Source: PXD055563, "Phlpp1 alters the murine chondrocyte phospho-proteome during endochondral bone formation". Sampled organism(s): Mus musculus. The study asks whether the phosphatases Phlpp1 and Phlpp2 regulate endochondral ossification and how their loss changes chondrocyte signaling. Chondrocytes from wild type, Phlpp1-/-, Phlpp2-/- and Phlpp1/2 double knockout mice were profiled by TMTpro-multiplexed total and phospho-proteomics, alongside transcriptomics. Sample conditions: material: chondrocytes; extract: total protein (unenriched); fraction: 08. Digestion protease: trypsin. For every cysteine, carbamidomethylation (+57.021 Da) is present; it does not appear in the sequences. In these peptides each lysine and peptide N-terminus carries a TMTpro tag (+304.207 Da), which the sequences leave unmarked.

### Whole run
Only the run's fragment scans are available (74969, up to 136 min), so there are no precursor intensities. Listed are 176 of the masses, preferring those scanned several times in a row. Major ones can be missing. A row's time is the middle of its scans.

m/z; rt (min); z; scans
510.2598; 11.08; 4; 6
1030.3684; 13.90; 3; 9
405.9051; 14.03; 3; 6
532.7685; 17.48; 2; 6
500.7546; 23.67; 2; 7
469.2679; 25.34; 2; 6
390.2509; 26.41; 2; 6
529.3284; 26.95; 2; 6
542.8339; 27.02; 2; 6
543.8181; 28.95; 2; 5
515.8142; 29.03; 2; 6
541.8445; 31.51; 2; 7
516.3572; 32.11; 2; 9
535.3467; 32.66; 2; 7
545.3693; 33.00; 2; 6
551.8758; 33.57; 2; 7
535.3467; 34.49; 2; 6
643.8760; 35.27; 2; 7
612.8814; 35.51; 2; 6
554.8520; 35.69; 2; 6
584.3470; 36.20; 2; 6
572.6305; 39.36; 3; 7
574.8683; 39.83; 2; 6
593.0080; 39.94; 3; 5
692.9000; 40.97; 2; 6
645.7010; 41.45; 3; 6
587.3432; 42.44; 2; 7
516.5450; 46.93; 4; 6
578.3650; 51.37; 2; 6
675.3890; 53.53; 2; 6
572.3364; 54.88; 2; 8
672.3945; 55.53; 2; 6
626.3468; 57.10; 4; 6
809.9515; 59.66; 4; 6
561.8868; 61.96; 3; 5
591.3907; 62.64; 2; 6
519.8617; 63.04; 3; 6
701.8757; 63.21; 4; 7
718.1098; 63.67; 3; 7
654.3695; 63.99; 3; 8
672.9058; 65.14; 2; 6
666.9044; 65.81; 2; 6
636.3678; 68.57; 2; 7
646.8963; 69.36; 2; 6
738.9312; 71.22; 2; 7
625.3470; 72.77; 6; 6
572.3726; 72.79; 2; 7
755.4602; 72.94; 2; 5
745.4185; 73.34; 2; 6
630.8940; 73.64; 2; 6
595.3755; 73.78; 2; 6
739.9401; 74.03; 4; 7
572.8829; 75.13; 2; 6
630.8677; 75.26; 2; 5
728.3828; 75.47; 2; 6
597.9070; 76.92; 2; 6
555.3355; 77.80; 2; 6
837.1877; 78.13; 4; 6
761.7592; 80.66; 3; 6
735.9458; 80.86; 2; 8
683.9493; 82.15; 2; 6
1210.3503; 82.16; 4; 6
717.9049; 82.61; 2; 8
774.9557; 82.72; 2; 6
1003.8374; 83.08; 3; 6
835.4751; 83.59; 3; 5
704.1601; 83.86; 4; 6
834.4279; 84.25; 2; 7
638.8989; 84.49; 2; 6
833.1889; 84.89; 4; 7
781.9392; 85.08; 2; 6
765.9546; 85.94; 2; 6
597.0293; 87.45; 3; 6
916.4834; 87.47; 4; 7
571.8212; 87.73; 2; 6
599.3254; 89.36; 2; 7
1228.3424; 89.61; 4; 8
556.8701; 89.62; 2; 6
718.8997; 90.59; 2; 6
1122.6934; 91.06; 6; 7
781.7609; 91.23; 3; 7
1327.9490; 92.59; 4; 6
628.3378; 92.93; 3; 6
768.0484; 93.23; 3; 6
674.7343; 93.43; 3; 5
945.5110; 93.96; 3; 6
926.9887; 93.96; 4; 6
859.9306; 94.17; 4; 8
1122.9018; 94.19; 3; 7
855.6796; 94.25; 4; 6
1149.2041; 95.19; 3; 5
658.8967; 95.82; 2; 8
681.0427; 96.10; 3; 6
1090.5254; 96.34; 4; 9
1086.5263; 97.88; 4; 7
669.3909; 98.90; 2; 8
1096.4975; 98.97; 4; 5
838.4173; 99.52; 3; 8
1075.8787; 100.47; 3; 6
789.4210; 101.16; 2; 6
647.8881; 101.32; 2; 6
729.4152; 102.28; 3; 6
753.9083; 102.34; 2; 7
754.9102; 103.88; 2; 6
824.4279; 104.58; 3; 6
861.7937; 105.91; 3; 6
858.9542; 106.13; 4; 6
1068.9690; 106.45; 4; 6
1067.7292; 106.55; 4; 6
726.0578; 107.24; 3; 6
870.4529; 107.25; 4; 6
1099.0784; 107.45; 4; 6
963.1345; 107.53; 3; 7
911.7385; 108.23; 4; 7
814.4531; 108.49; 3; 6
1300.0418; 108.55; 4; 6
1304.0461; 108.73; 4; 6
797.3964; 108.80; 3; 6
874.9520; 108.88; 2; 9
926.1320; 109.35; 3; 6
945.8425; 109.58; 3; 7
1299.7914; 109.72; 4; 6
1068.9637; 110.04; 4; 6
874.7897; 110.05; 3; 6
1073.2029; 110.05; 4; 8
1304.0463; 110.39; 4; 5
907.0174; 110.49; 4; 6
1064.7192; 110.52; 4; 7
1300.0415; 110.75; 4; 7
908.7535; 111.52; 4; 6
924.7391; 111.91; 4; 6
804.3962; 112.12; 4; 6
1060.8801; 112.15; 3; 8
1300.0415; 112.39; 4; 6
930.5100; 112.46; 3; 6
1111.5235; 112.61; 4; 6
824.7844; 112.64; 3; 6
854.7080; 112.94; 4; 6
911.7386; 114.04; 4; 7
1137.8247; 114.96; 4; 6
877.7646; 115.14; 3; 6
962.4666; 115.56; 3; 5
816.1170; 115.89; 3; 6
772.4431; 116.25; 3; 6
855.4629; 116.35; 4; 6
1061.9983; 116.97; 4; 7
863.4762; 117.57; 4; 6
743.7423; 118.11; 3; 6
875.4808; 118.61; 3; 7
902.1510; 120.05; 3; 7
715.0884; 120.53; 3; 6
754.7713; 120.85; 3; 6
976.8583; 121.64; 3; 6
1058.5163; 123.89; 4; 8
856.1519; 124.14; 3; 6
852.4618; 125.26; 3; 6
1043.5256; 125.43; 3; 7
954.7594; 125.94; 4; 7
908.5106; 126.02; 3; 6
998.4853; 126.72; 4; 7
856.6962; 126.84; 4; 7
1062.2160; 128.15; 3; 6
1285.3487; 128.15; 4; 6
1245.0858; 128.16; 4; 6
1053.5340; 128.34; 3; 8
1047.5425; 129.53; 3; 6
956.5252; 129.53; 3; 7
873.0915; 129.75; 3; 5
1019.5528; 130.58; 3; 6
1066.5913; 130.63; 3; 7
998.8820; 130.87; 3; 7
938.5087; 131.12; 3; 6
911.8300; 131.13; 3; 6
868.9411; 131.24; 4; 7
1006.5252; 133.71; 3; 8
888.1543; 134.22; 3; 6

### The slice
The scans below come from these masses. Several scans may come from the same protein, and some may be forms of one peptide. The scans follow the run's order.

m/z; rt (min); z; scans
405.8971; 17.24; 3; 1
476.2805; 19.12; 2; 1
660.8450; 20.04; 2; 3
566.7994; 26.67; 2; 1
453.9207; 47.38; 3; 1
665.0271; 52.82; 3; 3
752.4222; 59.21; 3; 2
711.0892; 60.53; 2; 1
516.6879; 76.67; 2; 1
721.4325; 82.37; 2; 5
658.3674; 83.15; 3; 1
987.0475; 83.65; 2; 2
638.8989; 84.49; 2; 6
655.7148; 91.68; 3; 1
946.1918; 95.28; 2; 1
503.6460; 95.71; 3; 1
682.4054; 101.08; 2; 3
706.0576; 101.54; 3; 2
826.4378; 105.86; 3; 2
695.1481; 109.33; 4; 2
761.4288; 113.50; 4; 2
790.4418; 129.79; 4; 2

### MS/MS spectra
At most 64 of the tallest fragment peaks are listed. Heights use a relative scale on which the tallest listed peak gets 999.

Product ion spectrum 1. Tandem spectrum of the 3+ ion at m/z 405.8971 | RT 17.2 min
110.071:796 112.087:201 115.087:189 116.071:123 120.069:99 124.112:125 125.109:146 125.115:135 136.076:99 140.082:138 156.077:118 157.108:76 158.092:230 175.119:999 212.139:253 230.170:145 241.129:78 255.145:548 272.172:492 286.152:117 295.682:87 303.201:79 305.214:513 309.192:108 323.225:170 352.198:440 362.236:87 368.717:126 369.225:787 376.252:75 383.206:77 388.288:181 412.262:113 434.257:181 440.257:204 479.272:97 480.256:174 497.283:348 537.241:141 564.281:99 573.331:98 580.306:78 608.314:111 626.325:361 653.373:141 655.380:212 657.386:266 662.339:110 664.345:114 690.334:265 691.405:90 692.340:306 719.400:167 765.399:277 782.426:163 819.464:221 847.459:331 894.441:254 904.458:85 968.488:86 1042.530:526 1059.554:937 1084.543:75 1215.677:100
Proposed sequence: EREQPPR, probability 99%
From: Non-POU domain-containing octamer-binding protein (Nono, Q99K48) (or a close relative)
Labelled peaks: 112.087 [imm. R-NH3], 157.108 [y1-H2O], 158.092 [y1-NH3], 175.119 [y1], 255.145 [y2-NH3], 272.172 [y2], 286.152 [RE internal], 295.682 [b2++], 305.214 [cleaved tag], 352.198 [y3-NH3], 369.225 [y3], 383.206 [y6-NH3++], 434.257 [b1], 479.272 [y4-H2O], 480.256 [y4-NH3], 497.283 [y4], 573.331 [b2-NH3], 608.314 [y5-H2O], 626.325 [y5], 691.405 [a3], 719.400 [b3], 765.399 [y6-NH3], 782.426 [y6], 819.464 [a4], 847.459 [b4], 1215.677 [parent]

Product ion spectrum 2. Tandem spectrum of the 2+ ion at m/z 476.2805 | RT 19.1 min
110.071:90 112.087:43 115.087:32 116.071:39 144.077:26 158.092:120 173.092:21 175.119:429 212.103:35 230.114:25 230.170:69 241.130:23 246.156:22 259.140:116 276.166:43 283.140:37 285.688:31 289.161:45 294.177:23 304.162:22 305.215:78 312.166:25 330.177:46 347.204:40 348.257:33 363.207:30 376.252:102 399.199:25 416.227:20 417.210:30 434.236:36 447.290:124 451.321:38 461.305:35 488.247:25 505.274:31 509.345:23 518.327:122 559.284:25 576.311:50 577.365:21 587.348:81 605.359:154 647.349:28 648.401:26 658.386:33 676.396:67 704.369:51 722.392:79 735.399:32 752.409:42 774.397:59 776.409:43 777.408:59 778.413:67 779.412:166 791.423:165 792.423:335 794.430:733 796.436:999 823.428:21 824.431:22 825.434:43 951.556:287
Proposed sequence: AAASATR, probability 99%
From: SWI/SNF complex subunit SMARCC2 (Smarcc2, Q6PDG5)
Labelled peaks: 112.087 [imm. R-NH3], 158.092 [y1-NH3], 175.119 [y1], 212.103 [AAS-H2O internal], 230.114 [AAS internal], 259.140 [y2-NH3], 276.166 [y2], 305.215 [cleaved tag], 330.177 [y3-NH3], 347.204 [y3], 348.257 [a1], 376.252 [b1], 416.227 [y4-H2O], 417.210 [y4-NH3], 434.236 [y4], 447.290 [b2], 488.247 [y5-NH3], 505.274 [y5], 518.327 [b3], 559.284 [y6-NH3], 576.311 [y6], 577.365 [a4], 587.348 [b4-H2O], 605.359 [b4], 648.401 [a5], 658.386 [b5-H2O], 676.396 [b5], 951.556 [parent]

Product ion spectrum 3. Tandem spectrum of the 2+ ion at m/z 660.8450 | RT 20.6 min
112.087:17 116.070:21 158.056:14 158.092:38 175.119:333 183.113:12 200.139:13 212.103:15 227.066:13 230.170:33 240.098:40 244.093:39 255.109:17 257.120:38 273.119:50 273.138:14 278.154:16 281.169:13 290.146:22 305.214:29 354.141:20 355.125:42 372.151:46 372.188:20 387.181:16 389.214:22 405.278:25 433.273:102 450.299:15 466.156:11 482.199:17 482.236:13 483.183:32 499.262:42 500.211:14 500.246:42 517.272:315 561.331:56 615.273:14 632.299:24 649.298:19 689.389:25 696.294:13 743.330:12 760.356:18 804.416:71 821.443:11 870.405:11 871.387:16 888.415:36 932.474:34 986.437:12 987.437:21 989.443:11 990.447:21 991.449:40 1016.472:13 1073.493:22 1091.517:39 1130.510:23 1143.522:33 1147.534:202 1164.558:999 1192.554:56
Proposed sequence: QQQDQVDR, probability 99%
From: Non-POU domain-containing octamer-binding protein (Nono, Q99K48)
Labelled peaks: 112.087 [imm. R-NH3], 158.092 [y1-NH3], 175.119 [y1], 273.119 [y2-NH3], 290.146 [y2], 305.214 [cleaved tag], 372.151 [QQD internal], 372.188 [y3-NH3], 389.214 [y3], 405.278 [a1], 433.273 [b1], 499.262 [y4-H2O], 500.211 [QQDQ internal], 500.246 [y4-NH3], 517.272 [y4], 561.331 [b2], 615.273 [y5-NH3], 632.299 [y5], 689.389 [b3], 743.330 [y6-NH3], 760.356 [y6], 804.416 [b4], 870.405 [y7-H2O], 871.387 [y7-NH3], 888.415 [y7], 932.474 [b5]

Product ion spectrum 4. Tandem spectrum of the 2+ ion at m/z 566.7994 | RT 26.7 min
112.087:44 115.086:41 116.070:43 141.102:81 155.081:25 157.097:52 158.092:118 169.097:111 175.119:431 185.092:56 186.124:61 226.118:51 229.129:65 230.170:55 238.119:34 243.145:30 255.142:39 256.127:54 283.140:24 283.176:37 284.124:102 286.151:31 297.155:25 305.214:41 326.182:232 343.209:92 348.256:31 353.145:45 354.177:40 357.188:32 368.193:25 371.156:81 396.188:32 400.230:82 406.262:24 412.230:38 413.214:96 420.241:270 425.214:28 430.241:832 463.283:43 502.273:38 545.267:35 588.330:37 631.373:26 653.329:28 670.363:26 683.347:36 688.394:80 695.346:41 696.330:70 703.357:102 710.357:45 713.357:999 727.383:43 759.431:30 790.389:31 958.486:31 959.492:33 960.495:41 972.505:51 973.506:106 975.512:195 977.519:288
Proposed sequence: DPADSPAR, probability 99%
From: Lipase maturation factor 1 (Lmf1, Q3U3R4)
Labelled peaks: 112.087 [imm. R-NH3], 141.102 [PA-CO internal], 157.097 [SP-CO internal], 158.092 [y1-NH3], 169.097 [PA internal], 175.119 [y1], 185.092 [SP internal], 229.129 [y2-NH3], 238.119 [SPA-H2O internal], 256.127 [SPA internal], 284.124 [PAD internal], 305.214 [cleaved tag], 326.182 [y3-NH3], 343.209 [y3], 371.156 [PADS internal], 412.230 [y4-H2O], 413.214 [y4-NH3], 420.241 [b1], 430.241 [y4], 545.267 [y5], 588.330 [b3], 695.346 [y7-H2O], 696.330 [y7-NH3], 703.357 [b4], 713.357 [y7], 790.389 [b5], 958.486 [b7], 959.492 [b7 iso1]
Apparently also in the isolation window: TGPAGAAGAR, 2+, precursor 566.82. Ions: 463.283 [b2], 502.273 [y6], 631.373 [b4], 670.363 [y8], 688.394 [b5], 727.383 [y9], 759.431 [b6]

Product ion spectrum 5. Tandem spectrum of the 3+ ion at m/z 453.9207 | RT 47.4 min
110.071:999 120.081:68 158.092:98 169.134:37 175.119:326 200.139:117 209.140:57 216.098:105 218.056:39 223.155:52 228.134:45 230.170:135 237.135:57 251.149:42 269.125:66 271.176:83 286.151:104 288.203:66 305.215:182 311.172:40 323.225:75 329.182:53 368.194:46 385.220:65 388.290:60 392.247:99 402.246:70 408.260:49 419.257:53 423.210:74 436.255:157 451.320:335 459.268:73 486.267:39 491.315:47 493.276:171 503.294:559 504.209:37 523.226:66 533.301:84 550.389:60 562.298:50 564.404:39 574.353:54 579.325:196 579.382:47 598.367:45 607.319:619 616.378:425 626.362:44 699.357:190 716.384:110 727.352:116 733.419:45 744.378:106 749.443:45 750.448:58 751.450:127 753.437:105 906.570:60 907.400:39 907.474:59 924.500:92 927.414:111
Proposed sequence: MGNHLTNLR, probability 99%
From: Ferritin light chain 1 (Ftl1, P29391)
Labelled peaks: 110.071 [imm. H], 158.092 [y1-NH3], 175.119 [y1], 200.139 [NL-CO internal], 216.098 [TN internal], 223.155 [HL-CO internal], 228.134 [NL internal], 251.149 [HL internal], 271.176 [y2-NH3], 288.203 [y2], 305.215 [cleaved tag], 311.172 [LTN-H2O internal], 329.182 [LTN internal], 385.220 [y3-NH3], 402.246 [y3], 408.260 [a1], 436.255 [b1], 486.267 [y4-NH3], 493.276 [b2], 503.294 [y4], 579.325 [a3], 598.367 [y5-H2O], 607.319 [b3], 616.378 [y5], 716.384 [a4], 727.352 [b4-NH3], 744.378 [b4], 753.437 [y6], 907.474 [y8-NH3], 924.500 [y8]

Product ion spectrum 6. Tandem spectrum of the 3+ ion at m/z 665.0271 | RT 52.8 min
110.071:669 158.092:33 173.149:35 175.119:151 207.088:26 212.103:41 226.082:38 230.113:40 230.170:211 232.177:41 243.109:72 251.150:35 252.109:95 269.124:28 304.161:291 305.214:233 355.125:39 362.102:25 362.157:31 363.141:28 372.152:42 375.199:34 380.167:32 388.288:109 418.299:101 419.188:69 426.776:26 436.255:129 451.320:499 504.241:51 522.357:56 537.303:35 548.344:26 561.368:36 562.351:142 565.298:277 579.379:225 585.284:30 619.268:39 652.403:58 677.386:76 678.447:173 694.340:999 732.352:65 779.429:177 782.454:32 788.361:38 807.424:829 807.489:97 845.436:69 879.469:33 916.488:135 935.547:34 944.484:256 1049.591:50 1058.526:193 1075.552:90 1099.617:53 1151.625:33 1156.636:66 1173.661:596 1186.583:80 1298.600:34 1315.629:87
Proposed sequence: MEELHNQEVQK, probability 99%
From: Non-POU domain-containing octamer-binding protein (Nono, Q99K48)
Labelled peaks: 110.071 [imm. H], 243.109 [NQ internal], 251.150 [LH internal], 252.109 [HN internal], 305.214 [cleaved tag], 372.152 [NQE internal], 380.167 [HNQ internal], 436.255 [b1], 451.320 [y1], 537.303 [a2], 561.368 [y2-H2O], 562.351 [y2-NH3], 565.298 [b2], 579.379 [y2], 585.284 [b7-NH3++], 678.447 [y3], 694.340 [b3], 779.429 [a4], 807.424 [b4], 807.489 [y4], 916.488 [a5], 935.547 [y5], 944.484 [b5], 1049.591 [y6], 1058.526 [b6], 1186.583 [b7], 1298.600 [b8-NH3], 1315.629 [b8]

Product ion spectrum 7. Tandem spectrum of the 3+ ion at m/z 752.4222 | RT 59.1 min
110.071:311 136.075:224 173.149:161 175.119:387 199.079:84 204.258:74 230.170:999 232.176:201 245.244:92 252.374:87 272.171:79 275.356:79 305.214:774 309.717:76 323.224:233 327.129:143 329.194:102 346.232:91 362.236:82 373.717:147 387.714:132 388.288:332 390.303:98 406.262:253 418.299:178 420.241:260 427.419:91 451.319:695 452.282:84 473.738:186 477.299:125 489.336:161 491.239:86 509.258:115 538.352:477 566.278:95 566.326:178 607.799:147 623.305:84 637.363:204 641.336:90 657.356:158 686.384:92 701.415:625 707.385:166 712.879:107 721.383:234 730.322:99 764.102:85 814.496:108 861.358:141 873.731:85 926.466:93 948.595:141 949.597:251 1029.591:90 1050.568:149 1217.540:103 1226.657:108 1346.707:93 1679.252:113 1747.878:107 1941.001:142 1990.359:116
Proposed sequence: DKEMNSQLYSK, probability 99%
From: Probable phospholipid-transporting ATPase IIB (Atp9b, P98195)
Labelled peaks: 136.075 [imm. Y], 305.214 [cleaved tag], 420.241 [b1], 451.319 [y1], 538.352 [y2], 657.356 [b6++], 701.415 [y3], 721.383 [b7++], 814.496 [y4], 1029.591 [y6]

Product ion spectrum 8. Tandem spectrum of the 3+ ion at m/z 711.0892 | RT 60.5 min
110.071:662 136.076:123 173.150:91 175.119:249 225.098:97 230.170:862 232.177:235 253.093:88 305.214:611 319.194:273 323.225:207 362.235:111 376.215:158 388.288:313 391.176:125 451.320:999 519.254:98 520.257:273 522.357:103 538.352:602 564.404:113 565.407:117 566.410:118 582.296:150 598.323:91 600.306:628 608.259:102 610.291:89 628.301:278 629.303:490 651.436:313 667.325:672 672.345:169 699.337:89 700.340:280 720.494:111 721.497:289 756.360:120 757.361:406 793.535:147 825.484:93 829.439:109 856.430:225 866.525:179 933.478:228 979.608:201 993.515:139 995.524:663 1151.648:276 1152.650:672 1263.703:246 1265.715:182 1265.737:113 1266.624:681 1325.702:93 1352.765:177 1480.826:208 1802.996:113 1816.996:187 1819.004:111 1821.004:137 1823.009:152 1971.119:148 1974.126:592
Proposed sequence: GKGEGDLSQLSK, probability 99%
From: Spliceosome-associated protein CWC15 homolog (Cwc15, Q9JHS9)
Labelled peaks: 305.214 [cleaved tag], 362.235 [b1], 451.320 [y1], 538.352 [y2], 651.436 [y3], 866.525 [y5], 979.608 [y6], 1152.650 [b6], 1265.737 [b7], 1352.765 [b8], 1480.826 [b9]

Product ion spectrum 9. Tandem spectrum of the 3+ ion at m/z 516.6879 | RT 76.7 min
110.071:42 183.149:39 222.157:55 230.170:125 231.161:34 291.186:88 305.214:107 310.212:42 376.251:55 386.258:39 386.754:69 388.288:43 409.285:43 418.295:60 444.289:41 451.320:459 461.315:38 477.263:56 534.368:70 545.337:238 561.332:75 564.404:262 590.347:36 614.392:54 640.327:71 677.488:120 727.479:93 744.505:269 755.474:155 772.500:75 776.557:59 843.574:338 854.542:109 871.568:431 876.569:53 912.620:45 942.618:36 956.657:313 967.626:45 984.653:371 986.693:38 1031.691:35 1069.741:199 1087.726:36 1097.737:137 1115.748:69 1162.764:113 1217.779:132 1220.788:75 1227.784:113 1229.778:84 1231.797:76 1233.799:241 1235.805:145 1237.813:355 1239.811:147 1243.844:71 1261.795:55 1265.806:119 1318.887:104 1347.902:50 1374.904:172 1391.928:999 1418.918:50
Proposed sequence: RTPIVIIK, probability 99%
From: Scinderin (Scin, Q60604)
Labelled peaks: 231.161 [b1++], 305.214 [cleaved tag], 310.212 [PIV internal], 386.754 [b4++], 451.320 [y1], 461.315 [b1], 534.368 [a2], 545.337 [b2-NH3], 564.404 [y2], 677.488 [y3], 744.505 [a4], 755.474 [b4-NH3], 772.500 [b4], 776.557 [y4], 843.574 [a5], 854.542 [b5-NH3], 871.568 [b5], 956.657 [a6], 967.626 [b6-NH3], 984.653 [b6], 986.693 [y6], 1069.741 [a7], 1097.737 [b7]

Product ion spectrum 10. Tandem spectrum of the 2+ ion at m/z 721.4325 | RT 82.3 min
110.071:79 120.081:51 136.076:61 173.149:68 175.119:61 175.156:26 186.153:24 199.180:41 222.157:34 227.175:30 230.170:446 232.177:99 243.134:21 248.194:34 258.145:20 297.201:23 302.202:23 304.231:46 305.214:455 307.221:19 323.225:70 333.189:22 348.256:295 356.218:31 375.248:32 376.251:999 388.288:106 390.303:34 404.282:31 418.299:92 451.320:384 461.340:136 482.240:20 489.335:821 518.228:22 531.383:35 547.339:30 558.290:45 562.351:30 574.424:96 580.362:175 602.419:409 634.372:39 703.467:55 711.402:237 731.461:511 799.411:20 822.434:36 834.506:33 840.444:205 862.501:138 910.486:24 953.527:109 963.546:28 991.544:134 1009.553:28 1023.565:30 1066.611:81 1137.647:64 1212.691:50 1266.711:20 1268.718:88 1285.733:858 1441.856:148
Proposed sequence: ALIEMEK, probability 99%
From: Non-POU domain-containing octamer-binding protein (Nono, Q99K48)
Labelled peaks: 199.180 [LI-CO internal], 227.175 [LI internal], 243.134 [IE internal], 305.214 [cleaved tag], 348.256 [a1], 356.218 [LIE internal], 376.251 [b1], 451.320 [y1], 461.340 [a2], 489.335 [b2], 562.351 [y2-H2O], 574.424 [a3], 580.362 [y2], 602.419 [b3], 703.467 [a4], 711.402 [y3], 731.461 [b4], 822.434 [y4-H2O], 834.506 [a5], 840.444 [y4], 862.501 [b5], 953.527 [y5], 963.546 [a6], 991.544 [b6], 1066.611 [y6], 1441.856 [parent]

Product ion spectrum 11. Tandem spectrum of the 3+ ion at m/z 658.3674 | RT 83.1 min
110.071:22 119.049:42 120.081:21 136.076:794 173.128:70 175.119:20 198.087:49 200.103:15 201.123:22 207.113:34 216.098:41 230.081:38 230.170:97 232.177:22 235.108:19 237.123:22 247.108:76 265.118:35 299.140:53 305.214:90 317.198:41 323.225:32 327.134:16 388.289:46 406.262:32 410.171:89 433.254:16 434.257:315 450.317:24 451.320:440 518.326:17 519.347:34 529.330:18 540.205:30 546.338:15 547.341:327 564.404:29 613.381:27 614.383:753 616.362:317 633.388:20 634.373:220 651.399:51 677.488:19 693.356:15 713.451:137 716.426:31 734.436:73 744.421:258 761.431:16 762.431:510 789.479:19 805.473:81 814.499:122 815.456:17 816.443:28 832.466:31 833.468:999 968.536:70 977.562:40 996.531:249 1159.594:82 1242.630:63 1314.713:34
Proposed sequence: EISQAYYTVYK, probability 99%
From: Annexin A3 (Anxa3, O35639)
Labelled peaks: 136.076 [imm. Y], 173.128 [IS-CO internal], 198.087 [SQ-H2O internal], 200.103 [QA internal], 201.123 [IS internal], 207.113 [AY-CO internal], 216.098 [SQ internal], 235.108 [AY internal], 237.123 [YT-CO internal], 247.108 [YT-H2O internal], 265.118 [YT internal], 299.140 [YY-CO internal], 305.214 [cleaved tag], 327.134 [YY internal], 406.262 [a1], 434.257 [b1], 451.320 [y1], 519.347 [a2], 529.330 [b2-H2O], 547.341 [b2], 614.383 [y2], 616.362 [b3-H2O], 634.373 [b3], 713.451 [y3], 734.436 [a4], 744.421 [b4-H2O], 762.431 [b4], 805.473 [a5], 814.499 [y4], 815.456 [b5-H2O], 816.443 [b5-NH3], 833.468 [b5], 968.536 [a6], 977.562 [y5], 996.531 [b6], 1159.594 [b7], 1242.630 [b8-H2O]

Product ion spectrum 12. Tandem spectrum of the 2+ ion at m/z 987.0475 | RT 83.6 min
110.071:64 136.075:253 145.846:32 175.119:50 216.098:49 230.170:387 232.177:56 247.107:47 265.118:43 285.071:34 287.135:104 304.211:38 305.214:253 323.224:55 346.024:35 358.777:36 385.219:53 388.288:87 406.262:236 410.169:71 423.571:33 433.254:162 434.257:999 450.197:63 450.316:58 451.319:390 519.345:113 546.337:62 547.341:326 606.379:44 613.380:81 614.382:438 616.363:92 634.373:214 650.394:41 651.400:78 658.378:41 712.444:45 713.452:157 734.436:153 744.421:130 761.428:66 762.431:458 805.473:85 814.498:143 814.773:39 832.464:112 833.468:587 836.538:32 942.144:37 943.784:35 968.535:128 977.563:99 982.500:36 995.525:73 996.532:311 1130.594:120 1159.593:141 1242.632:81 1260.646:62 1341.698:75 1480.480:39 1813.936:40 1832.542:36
Same neutral mass as scan 11, at another charge and at about the same time. Shared peaks include that scan's b5, b6, b7, y1, y2, y3, y4 and y5.
Proposed sequence: EISQAYYTVYK, probability 99%
From: Annexin A3 (Anxa3, O35639)
Labelled peaks: 136.075 [imm. Y], 216.098 [SQ internal], 247.107 [YT-H2O internal], 265.118 [YT internal], 287.135 [SQA internal], 305.214 [cleaved tag], 406.262 [a1], 434.257 [b1], 450.197 [SQAY internal], 451.319 [y1], 519.345 [a2], 547.341 [b2], 606.379 [a3], 614.382 [y2], 616.363 [b3-H2O], 634.373 [b3], 713.452 [y3], 734.436 [a4], 744.421 [b4-H2O], 762.431 [b4], 805.473 [a5], 814.498 [y4], 833.468 [b5], 968.535 [a6], 977.563 [y5], 996.532 [b6], 1159.593 [b7], 1242.632 [b8-H2O], 1260.646 [b8], 1341.698 [b9-H2O]

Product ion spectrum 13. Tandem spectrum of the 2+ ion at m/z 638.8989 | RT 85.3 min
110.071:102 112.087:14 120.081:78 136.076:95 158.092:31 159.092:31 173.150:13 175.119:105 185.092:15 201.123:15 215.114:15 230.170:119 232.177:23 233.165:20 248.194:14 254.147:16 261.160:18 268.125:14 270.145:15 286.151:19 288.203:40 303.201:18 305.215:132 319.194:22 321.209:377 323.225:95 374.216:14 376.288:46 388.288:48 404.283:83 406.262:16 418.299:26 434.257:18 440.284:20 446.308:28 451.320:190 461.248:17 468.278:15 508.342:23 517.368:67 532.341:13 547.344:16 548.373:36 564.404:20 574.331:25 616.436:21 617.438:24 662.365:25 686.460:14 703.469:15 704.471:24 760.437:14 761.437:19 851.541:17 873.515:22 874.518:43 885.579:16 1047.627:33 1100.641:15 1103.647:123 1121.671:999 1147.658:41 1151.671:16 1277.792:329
Proposed sequence: VLVSLSAAGR, probability 90%
From: Annexin A4 (Anxa4, P97429)
Labelled peaks: 112.087 [imm. R-NH3], 158.092 [y1-NH3], 175.119 [y1], 215.114 [y2-NH3], 286.151 [y3-NH3], 305.215 [cleaved tag], 374.216 [y4], 376.288 [a1], 404.283 [b1], 461.248 [y5], 517.368 [b2], 574.331 [y6], 616.436 [b3], 703.469 [b4], 760.437 [y8], 873.515 [y9], 885.579 [b6-H2O]

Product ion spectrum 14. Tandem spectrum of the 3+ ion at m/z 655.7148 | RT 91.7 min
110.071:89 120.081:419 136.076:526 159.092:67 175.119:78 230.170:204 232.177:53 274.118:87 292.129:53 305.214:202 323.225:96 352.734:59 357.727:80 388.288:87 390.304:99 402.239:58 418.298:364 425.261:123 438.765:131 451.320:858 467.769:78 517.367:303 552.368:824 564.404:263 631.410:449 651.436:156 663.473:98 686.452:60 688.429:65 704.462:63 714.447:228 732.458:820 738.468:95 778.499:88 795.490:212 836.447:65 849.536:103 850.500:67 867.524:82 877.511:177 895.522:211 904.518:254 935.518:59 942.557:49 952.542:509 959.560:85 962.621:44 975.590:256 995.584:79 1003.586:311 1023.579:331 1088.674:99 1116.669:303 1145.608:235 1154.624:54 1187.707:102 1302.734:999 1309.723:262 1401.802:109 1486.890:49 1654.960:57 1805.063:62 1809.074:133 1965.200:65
Proposed sequence: IVNTYGAFGSVTK, probability 99%
From: Lipase maturation factor 1 (Lmf1, Q3U3R4)
Labelled peaks: 120.081 [imm. F], 136.076 [imm. Y], 292.129 [YGA internal], 305.214 [cleaved tag], 390.304 [a1], 418.298 [b1], 451.320 [y1], 517.367 [b2], 552.368 [y2], 631.410 [b3], 651.436 [y3], 704.462 [a4], 714.447 [b4-H2O], 732.458 [b4], 738.468 [y4], 795.490 [y5], 867.524 [a5], 877.511 [b5-H2O], 895.522 [b5], 935.518 [b6-NH3], 942.557 [y6], 952.542 [b6], 995.584 [y7-H2O], 1023.579 [b7]

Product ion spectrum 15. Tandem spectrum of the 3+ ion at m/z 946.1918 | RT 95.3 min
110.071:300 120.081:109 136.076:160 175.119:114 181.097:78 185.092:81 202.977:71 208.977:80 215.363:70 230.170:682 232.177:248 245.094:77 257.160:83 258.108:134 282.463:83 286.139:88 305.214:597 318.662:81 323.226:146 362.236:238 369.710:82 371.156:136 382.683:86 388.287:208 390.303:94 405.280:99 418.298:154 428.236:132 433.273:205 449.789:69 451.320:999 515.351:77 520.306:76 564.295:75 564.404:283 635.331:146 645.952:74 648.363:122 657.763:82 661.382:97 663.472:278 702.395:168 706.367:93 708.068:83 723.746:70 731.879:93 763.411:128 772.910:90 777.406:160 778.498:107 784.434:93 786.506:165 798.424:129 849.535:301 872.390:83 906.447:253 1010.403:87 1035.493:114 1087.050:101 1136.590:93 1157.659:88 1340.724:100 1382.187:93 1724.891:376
Proposed sequence: GASQEEEKGAEYVADVLK at M+1, probability 99%
From: Scinderin (Scin, Q60604)
Labelled peaks: 136.076 [imm. Y], 258.108 [QE internal], 286.139 [VAD internal], 305.214 [cleaved tag], 362.236 [b1], 405.280 [a2], 433.273 [b2], 451.320 [y1], 520.306 [b3], 564.404 [y2], 648.363 [b4], 663.472 [y3], 777.406 [b5], 778.498 [y4], 798.424 [b10++], 849.535 [y5], 906.447 [b6], 1035.493 [b7], 1087.050 [b15++], 1136.590 [b16++], 1724.891 [b11]

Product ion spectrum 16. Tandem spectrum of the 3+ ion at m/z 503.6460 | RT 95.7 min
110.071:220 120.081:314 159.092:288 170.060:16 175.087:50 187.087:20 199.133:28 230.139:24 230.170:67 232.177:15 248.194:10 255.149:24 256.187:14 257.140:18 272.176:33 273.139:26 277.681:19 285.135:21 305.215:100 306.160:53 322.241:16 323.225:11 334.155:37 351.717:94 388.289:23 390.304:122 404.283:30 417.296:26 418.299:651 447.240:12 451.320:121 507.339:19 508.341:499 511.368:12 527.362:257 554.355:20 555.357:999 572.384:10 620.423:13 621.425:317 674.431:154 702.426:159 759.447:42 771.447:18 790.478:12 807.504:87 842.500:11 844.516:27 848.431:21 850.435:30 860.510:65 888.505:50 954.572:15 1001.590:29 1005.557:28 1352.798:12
Proposed sequence: LHFWLGK, probability 75% or IHFWIGK, probability 20%
The I/L forms fit the peaks equally well.
From: Scinderin (Scin, Q60604) (or a close relative)
Labelled peaks for the first candidate: 110.071 [imm. H], 120.081 [imm. F], 159.092 [imm. W], 257.140 [HF-CO internal], 285.135 [HF internal], 305.215 [cleaved tag], 306.160 [FW-CO internal], 334.155 [FW internal], 351.717 [b3++], 390.304 [a1], 418.299 [b1], 447.240 [FWL internal], 451.320 [y1], 508.341 [y2], 527.362 [a2], 555.357 [b2], 621.425 [y3], 674.431 [a3], 702.426 [b3], 790.478 [y4-NH3], 807.504 [y4], 860.510 [a4], 888.505 [b4], 954.572 [y5], 1001.590 [b5]

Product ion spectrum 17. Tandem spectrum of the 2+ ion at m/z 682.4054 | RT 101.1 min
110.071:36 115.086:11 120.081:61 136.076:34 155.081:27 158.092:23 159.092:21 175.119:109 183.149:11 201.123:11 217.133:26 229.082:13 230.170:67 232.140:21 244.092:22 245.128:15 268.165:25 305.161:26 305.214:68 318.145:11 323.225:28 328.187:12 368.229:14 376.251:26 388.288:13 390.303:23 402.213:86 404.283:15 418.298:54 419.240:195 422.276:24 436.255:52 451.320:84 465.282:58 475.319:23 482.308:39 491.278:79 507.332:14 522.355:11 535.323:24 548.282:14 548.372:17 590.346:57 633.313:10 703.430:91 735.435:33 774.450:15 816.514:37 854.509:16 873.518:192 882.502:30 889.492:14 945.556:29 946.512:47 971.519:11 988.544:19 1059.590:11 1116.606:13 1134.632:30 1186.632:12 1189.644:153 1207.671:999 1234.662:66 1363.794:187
Proposed sequence: ADVLLEPFR, probability 85%
Labelled peaks: 120.081 [imm. F], 158.092 [y1-NH3], 175.119 [y1], 305.161 [y2-NH3], 305.214 [cleaved tag], 328.187 [DVL internal], 376.251 [b1], 402.213 [y3-NH3], 419.240 [y3], 491.278 [b2], 548.282 [y4], 590.346 [b3], 703.430 [b4], 774.450 [y6], 816.514 [b5], 873.518 [y7], 945.556 [b6], 971.519 [y8-NH3], 988.544 [y8], 1363.794 [parent]

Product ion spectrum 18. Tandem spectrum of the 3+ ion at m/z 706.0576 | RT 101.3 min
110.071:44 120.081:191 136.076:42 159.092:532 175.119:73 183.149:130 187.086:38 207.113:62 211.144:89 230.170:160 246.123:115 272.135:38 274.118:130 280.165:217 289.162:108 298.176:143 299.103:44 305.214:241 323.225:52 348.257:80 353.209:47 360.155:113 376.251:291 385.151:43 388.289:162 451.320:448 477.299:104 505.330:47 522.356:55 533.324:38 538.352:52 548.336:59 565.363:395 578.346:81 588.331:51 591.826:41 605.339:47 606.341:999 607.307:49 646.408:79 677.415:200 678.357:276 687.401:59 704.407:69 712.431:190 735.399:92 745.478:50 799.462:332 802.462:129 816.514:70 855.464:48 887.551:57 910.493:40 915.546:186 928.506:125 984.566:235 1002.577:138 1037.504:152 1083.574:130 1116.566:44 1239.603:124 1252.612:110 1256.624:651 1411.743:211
Proposed sequence: ATEVPLSWESFNK, probability 99%
From: Scinderin (Scin, Q60604)
Labelled peaks: 120.081 [imm. F], 159.092 [imm. W], 183.149 [PL-CO internal], 211.144 [PL internal], 246.123 [SW-CO internal], 274.118 [SW internal], 280.165 [PLS-H2O internal], 298.176 [PLS internal], 305.214 [cleaved tag], 348.257 [a1], 376.251 [b1], 451.320 [y1], 477.299 [b2], 548.336 [y2-NH3], 565.363 [y2], 578.346 [a3], 588.331 [b3-H2O], 606.341 [b3], 687.401 [b4-H2O], 712.431 [y3], 799.462 [y4], 802.462 [b5], 887.551 [a6], 910.493 [y5-H2O], 915.546 [b6], 928.506 [y5], 984.566 [b7-H2O], 1002.577 [b7], 1411.743 [y9]

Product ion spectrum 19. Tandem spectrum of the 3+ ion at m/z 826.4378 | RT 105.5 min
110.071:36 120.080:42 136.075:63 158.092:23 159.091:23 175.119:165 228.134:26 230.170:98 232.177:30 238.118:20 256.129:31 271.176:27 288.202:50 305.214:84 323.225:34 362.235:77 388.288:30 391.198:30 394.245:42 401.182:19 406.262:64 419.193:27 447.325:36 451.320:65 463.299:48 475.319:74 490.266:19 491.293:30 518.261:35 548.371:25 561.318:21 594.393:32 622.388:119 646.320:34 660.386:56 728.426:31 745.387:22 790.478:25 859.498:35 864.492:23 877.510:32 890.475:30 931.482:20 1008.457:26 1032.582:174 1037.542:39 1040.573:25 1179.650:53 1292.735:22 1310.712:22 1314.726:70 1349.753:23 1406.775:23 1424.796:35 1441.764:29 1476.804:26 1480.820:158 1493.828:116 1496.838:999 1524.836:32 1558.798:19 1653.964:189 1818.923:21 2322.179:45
Proposed sequence: WGTDEDKFTEVLCLR, probability 90%
From: Annexin A3 (Anxa3, O35639)
Labelled peaks: 120.080 [imm. F], 158.092 [y1-NH3], 159.091 [imm. W], 175.119 [y1], 271.176 [y2-NH3], 288.202 [y2], 305.214 [cleaved tag], 463.299 [a1], 491.293 [b1], 561.318 [y4], 660.386 [y5], 890.475 [y7], 1008.457 [b6], 1037.542 [y8]

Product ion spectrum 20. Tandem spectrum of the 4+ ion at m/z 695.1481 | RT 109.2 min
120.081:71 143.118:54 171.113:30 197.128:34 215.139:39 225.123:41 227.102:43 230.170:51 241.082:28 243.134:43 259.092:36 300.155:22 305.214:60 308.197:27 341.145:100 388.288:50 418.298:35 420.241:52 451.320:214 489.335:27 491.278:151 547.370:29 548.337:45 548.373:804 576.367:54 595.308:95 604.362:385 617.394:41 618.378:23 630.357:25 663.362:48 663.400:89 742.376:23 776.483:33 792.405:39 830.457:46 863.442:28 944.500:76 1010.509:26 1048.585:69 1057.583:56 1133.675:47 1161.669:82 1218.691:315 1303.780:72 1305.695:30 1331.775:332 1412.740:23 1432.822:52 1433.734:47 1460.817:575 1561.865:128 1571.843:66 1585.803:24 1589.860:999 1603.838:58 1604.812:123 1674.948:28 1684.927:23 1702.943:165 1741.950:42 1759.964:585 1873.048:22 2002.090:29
Proposed sequence: RPFTQNLGLEELGIELDPK, probability 99%
From: Dihydrolipoyl dehydrogenase, mitochondrial (Dld, O08749)
Labelled peaks: 120.081 [imm. F], 143.118 [LG-CO internal], 171.113 [LG internal], 215.139 [LE-CO internal], 225.123 [LE-H2O internal], 241.082 [EE-H2O internal], 243.134 [LE internal], 259.092 [EE internal], 300.155 [GLE internal], 305.214 [cleaved tag], 451.320 [y1], 548.373 [y2], 663.400 [y3], 776.483 [y4], 1048.585 [b6], 1133.675 [a7], 1161.669 [b7], 1218.691 [b8], 1303.780 [a9], 1331.775 [b9], 1432.822 [a10], 1460.817 [b10], 1561.865 [a11], 1571.843 [b11-H2O], 1589.860 [b11], 1674.948 [a12], 1684.927 [b12-H2O], 1702.943 [b12], 1741.950 [b13-H2O], 1759.964 [b13], 1873.048 [b14], 2002.090 [b15]

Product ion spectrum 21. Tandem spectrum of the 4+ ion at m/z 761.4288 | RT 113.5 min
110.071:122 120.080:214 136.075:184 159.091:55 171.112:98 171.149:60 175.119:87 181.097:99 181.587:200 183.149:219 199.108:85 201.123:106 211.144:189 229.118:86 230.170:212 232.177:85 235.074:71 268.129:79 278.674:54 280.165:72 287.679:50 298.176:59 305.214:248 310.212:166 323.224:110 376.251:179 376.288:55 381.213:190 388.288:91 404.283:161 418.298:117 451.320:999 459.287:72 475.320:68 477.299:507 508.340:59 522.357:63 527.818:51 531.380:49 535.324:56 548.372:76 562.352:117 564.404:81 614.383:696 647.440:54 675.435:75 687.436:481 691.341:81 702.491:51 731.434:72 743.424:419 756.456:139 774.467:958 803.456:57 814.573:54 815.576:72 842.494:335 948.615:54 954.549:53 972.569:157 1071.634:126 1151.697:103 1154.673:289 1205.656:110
Proposed sequence: ATPLSPTVTLSM(+15.99)SADVPLVVEYK, probability 99%
From: Proliferating cell nuclear antigen (Pcna, P17918)
Labelled peaks: 136.075 [imm. Y], 171.112 [TP-CO internal], 181.097 [TP-H2O internal], 183.149 [PL-CO internal], 199.108 [TP internal], 201.123 [LS internal], 211.144 [PL internal], 229.118 [VE internal], 235.074 [SM(+15.99) internal], 280.165 [PLS-H2O internal], 298.176 [PLS internal], 305.214 [cleaved tag], 310.212 [VPL internal], 376.251 [b1], 451.320 [y1], 459.287 [b2-H2O], 477.299 [b2], 614.383 [y2], 687.436 [b4], 743.424 [y3], 756.456 [b5-H2O], 774.467 [b5], 842.494 [y4], 954.549 [b7-H2O], 972.569 [b7], 1071.634 [b8], 1151.697 [y7], 1154.673 [b9-H2O]

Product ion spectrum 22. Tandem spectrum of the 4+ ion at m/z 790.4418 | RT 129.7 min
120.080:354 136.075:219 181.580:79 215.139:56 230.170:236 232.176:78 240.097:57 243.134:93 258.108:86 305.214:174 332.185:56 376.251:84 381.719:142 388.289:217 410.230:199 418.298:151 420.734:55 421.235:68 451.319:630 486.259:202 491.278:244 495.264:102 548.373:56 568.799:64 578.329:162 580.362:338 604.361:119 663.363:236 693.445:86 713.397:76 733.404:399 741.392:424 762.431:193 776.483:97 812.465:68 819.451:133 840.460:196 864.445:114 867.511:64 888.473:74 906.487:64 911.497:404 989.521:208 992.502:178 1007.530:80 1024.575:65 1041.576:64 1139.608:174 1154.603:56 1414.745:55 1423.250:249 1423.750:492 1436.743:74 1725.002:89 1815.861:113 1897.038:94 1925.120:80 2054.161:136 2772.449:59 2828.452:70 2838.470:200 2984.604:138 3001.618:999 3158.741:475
Proposed sequence: no confident match

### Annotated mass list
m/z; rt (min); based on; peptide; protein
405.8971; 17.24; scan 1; EREQPPR; Nono (or a close relative)
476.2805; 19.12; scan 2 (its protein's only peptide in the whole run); AAASATR; Smarcc2 (rests on one peptide)
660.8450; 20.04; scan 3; QQQDQVDR; Nono
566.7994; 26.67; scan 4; DPADSPAR; Lmf1
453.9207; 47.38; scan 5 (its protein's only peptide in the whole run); MGNHLTNLR; Ftl1 (rests on one peptide)
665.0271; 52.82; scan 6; MEELHNQEVQK; Nono
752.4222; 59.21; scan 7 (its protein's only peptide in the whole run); DKEMNSQLYSK; Atp9b (rests on one peptide)
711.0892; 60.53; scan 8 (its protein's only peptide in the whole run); GKGEGDLSQLSK; Cwc15 (rests on one peptide)
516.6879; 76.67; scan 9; RTPIVIIK; Scin
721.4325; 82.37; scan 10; ALIEMEK; Nono
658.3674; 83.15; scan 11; EISQAYYTVYK; Anxa3
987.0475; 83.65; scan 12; EISQAYYTVYK; Anxa3
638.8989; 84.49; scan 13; VLVSLSAAGR; Anxa4
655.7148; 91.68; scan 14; IVNTYGAFGSVTK; Lmf1
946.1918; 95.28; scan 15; GASQEEEKGAEYVADVLK at M+1; Scin
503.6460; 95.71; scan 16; LHFWLGK (I or L uncertain); Scin (or a close relative)
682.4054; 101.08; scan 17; ADVLLEPFR; -
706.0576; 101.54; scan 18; ATEVPLSWESFNK; Scin
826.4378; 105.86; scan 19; WGTDEDKFTEVLCLR; Anxa3
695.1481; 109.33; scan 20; RPFTQNLGLEELGIELDPK; Dld
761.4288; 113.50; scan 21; ATPLSPTVTLSM(+15.99)SADVPLVVEYK; Pcna
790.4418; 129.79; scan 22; not assigned; -

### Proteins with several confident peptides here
- Scans 1, 3, 6 and 10: 4 peptides of Non-POU domain-containing octamer-binding protein (Nono, Q99K48). These scans cover residues 252-258, 275-289 and 328-338 of its 473 residues. 1 of the peptides could also come from a close relative.
- Scans 4 and 14: 2 peptides of Lipase maturation factor 1 (Lmf1, Q3U3R4). These scans cover residues 36-43 and 404-416 of its 574 residues.
- Scans 9, 15, 16 and 18: 4 peptides of Scinderin (Scin, Q60604). These scans cover residues 62-68, 150-162, 557-574 and 688-695 of its 715 residues. 1 of the peptides could also come from a close relative.
- Scans 11, 12 and 19: 2 peptides of Annexin A3 (Anxa3, O35639). These scans cover residues 127-137 and 190-204 of its 323 residues.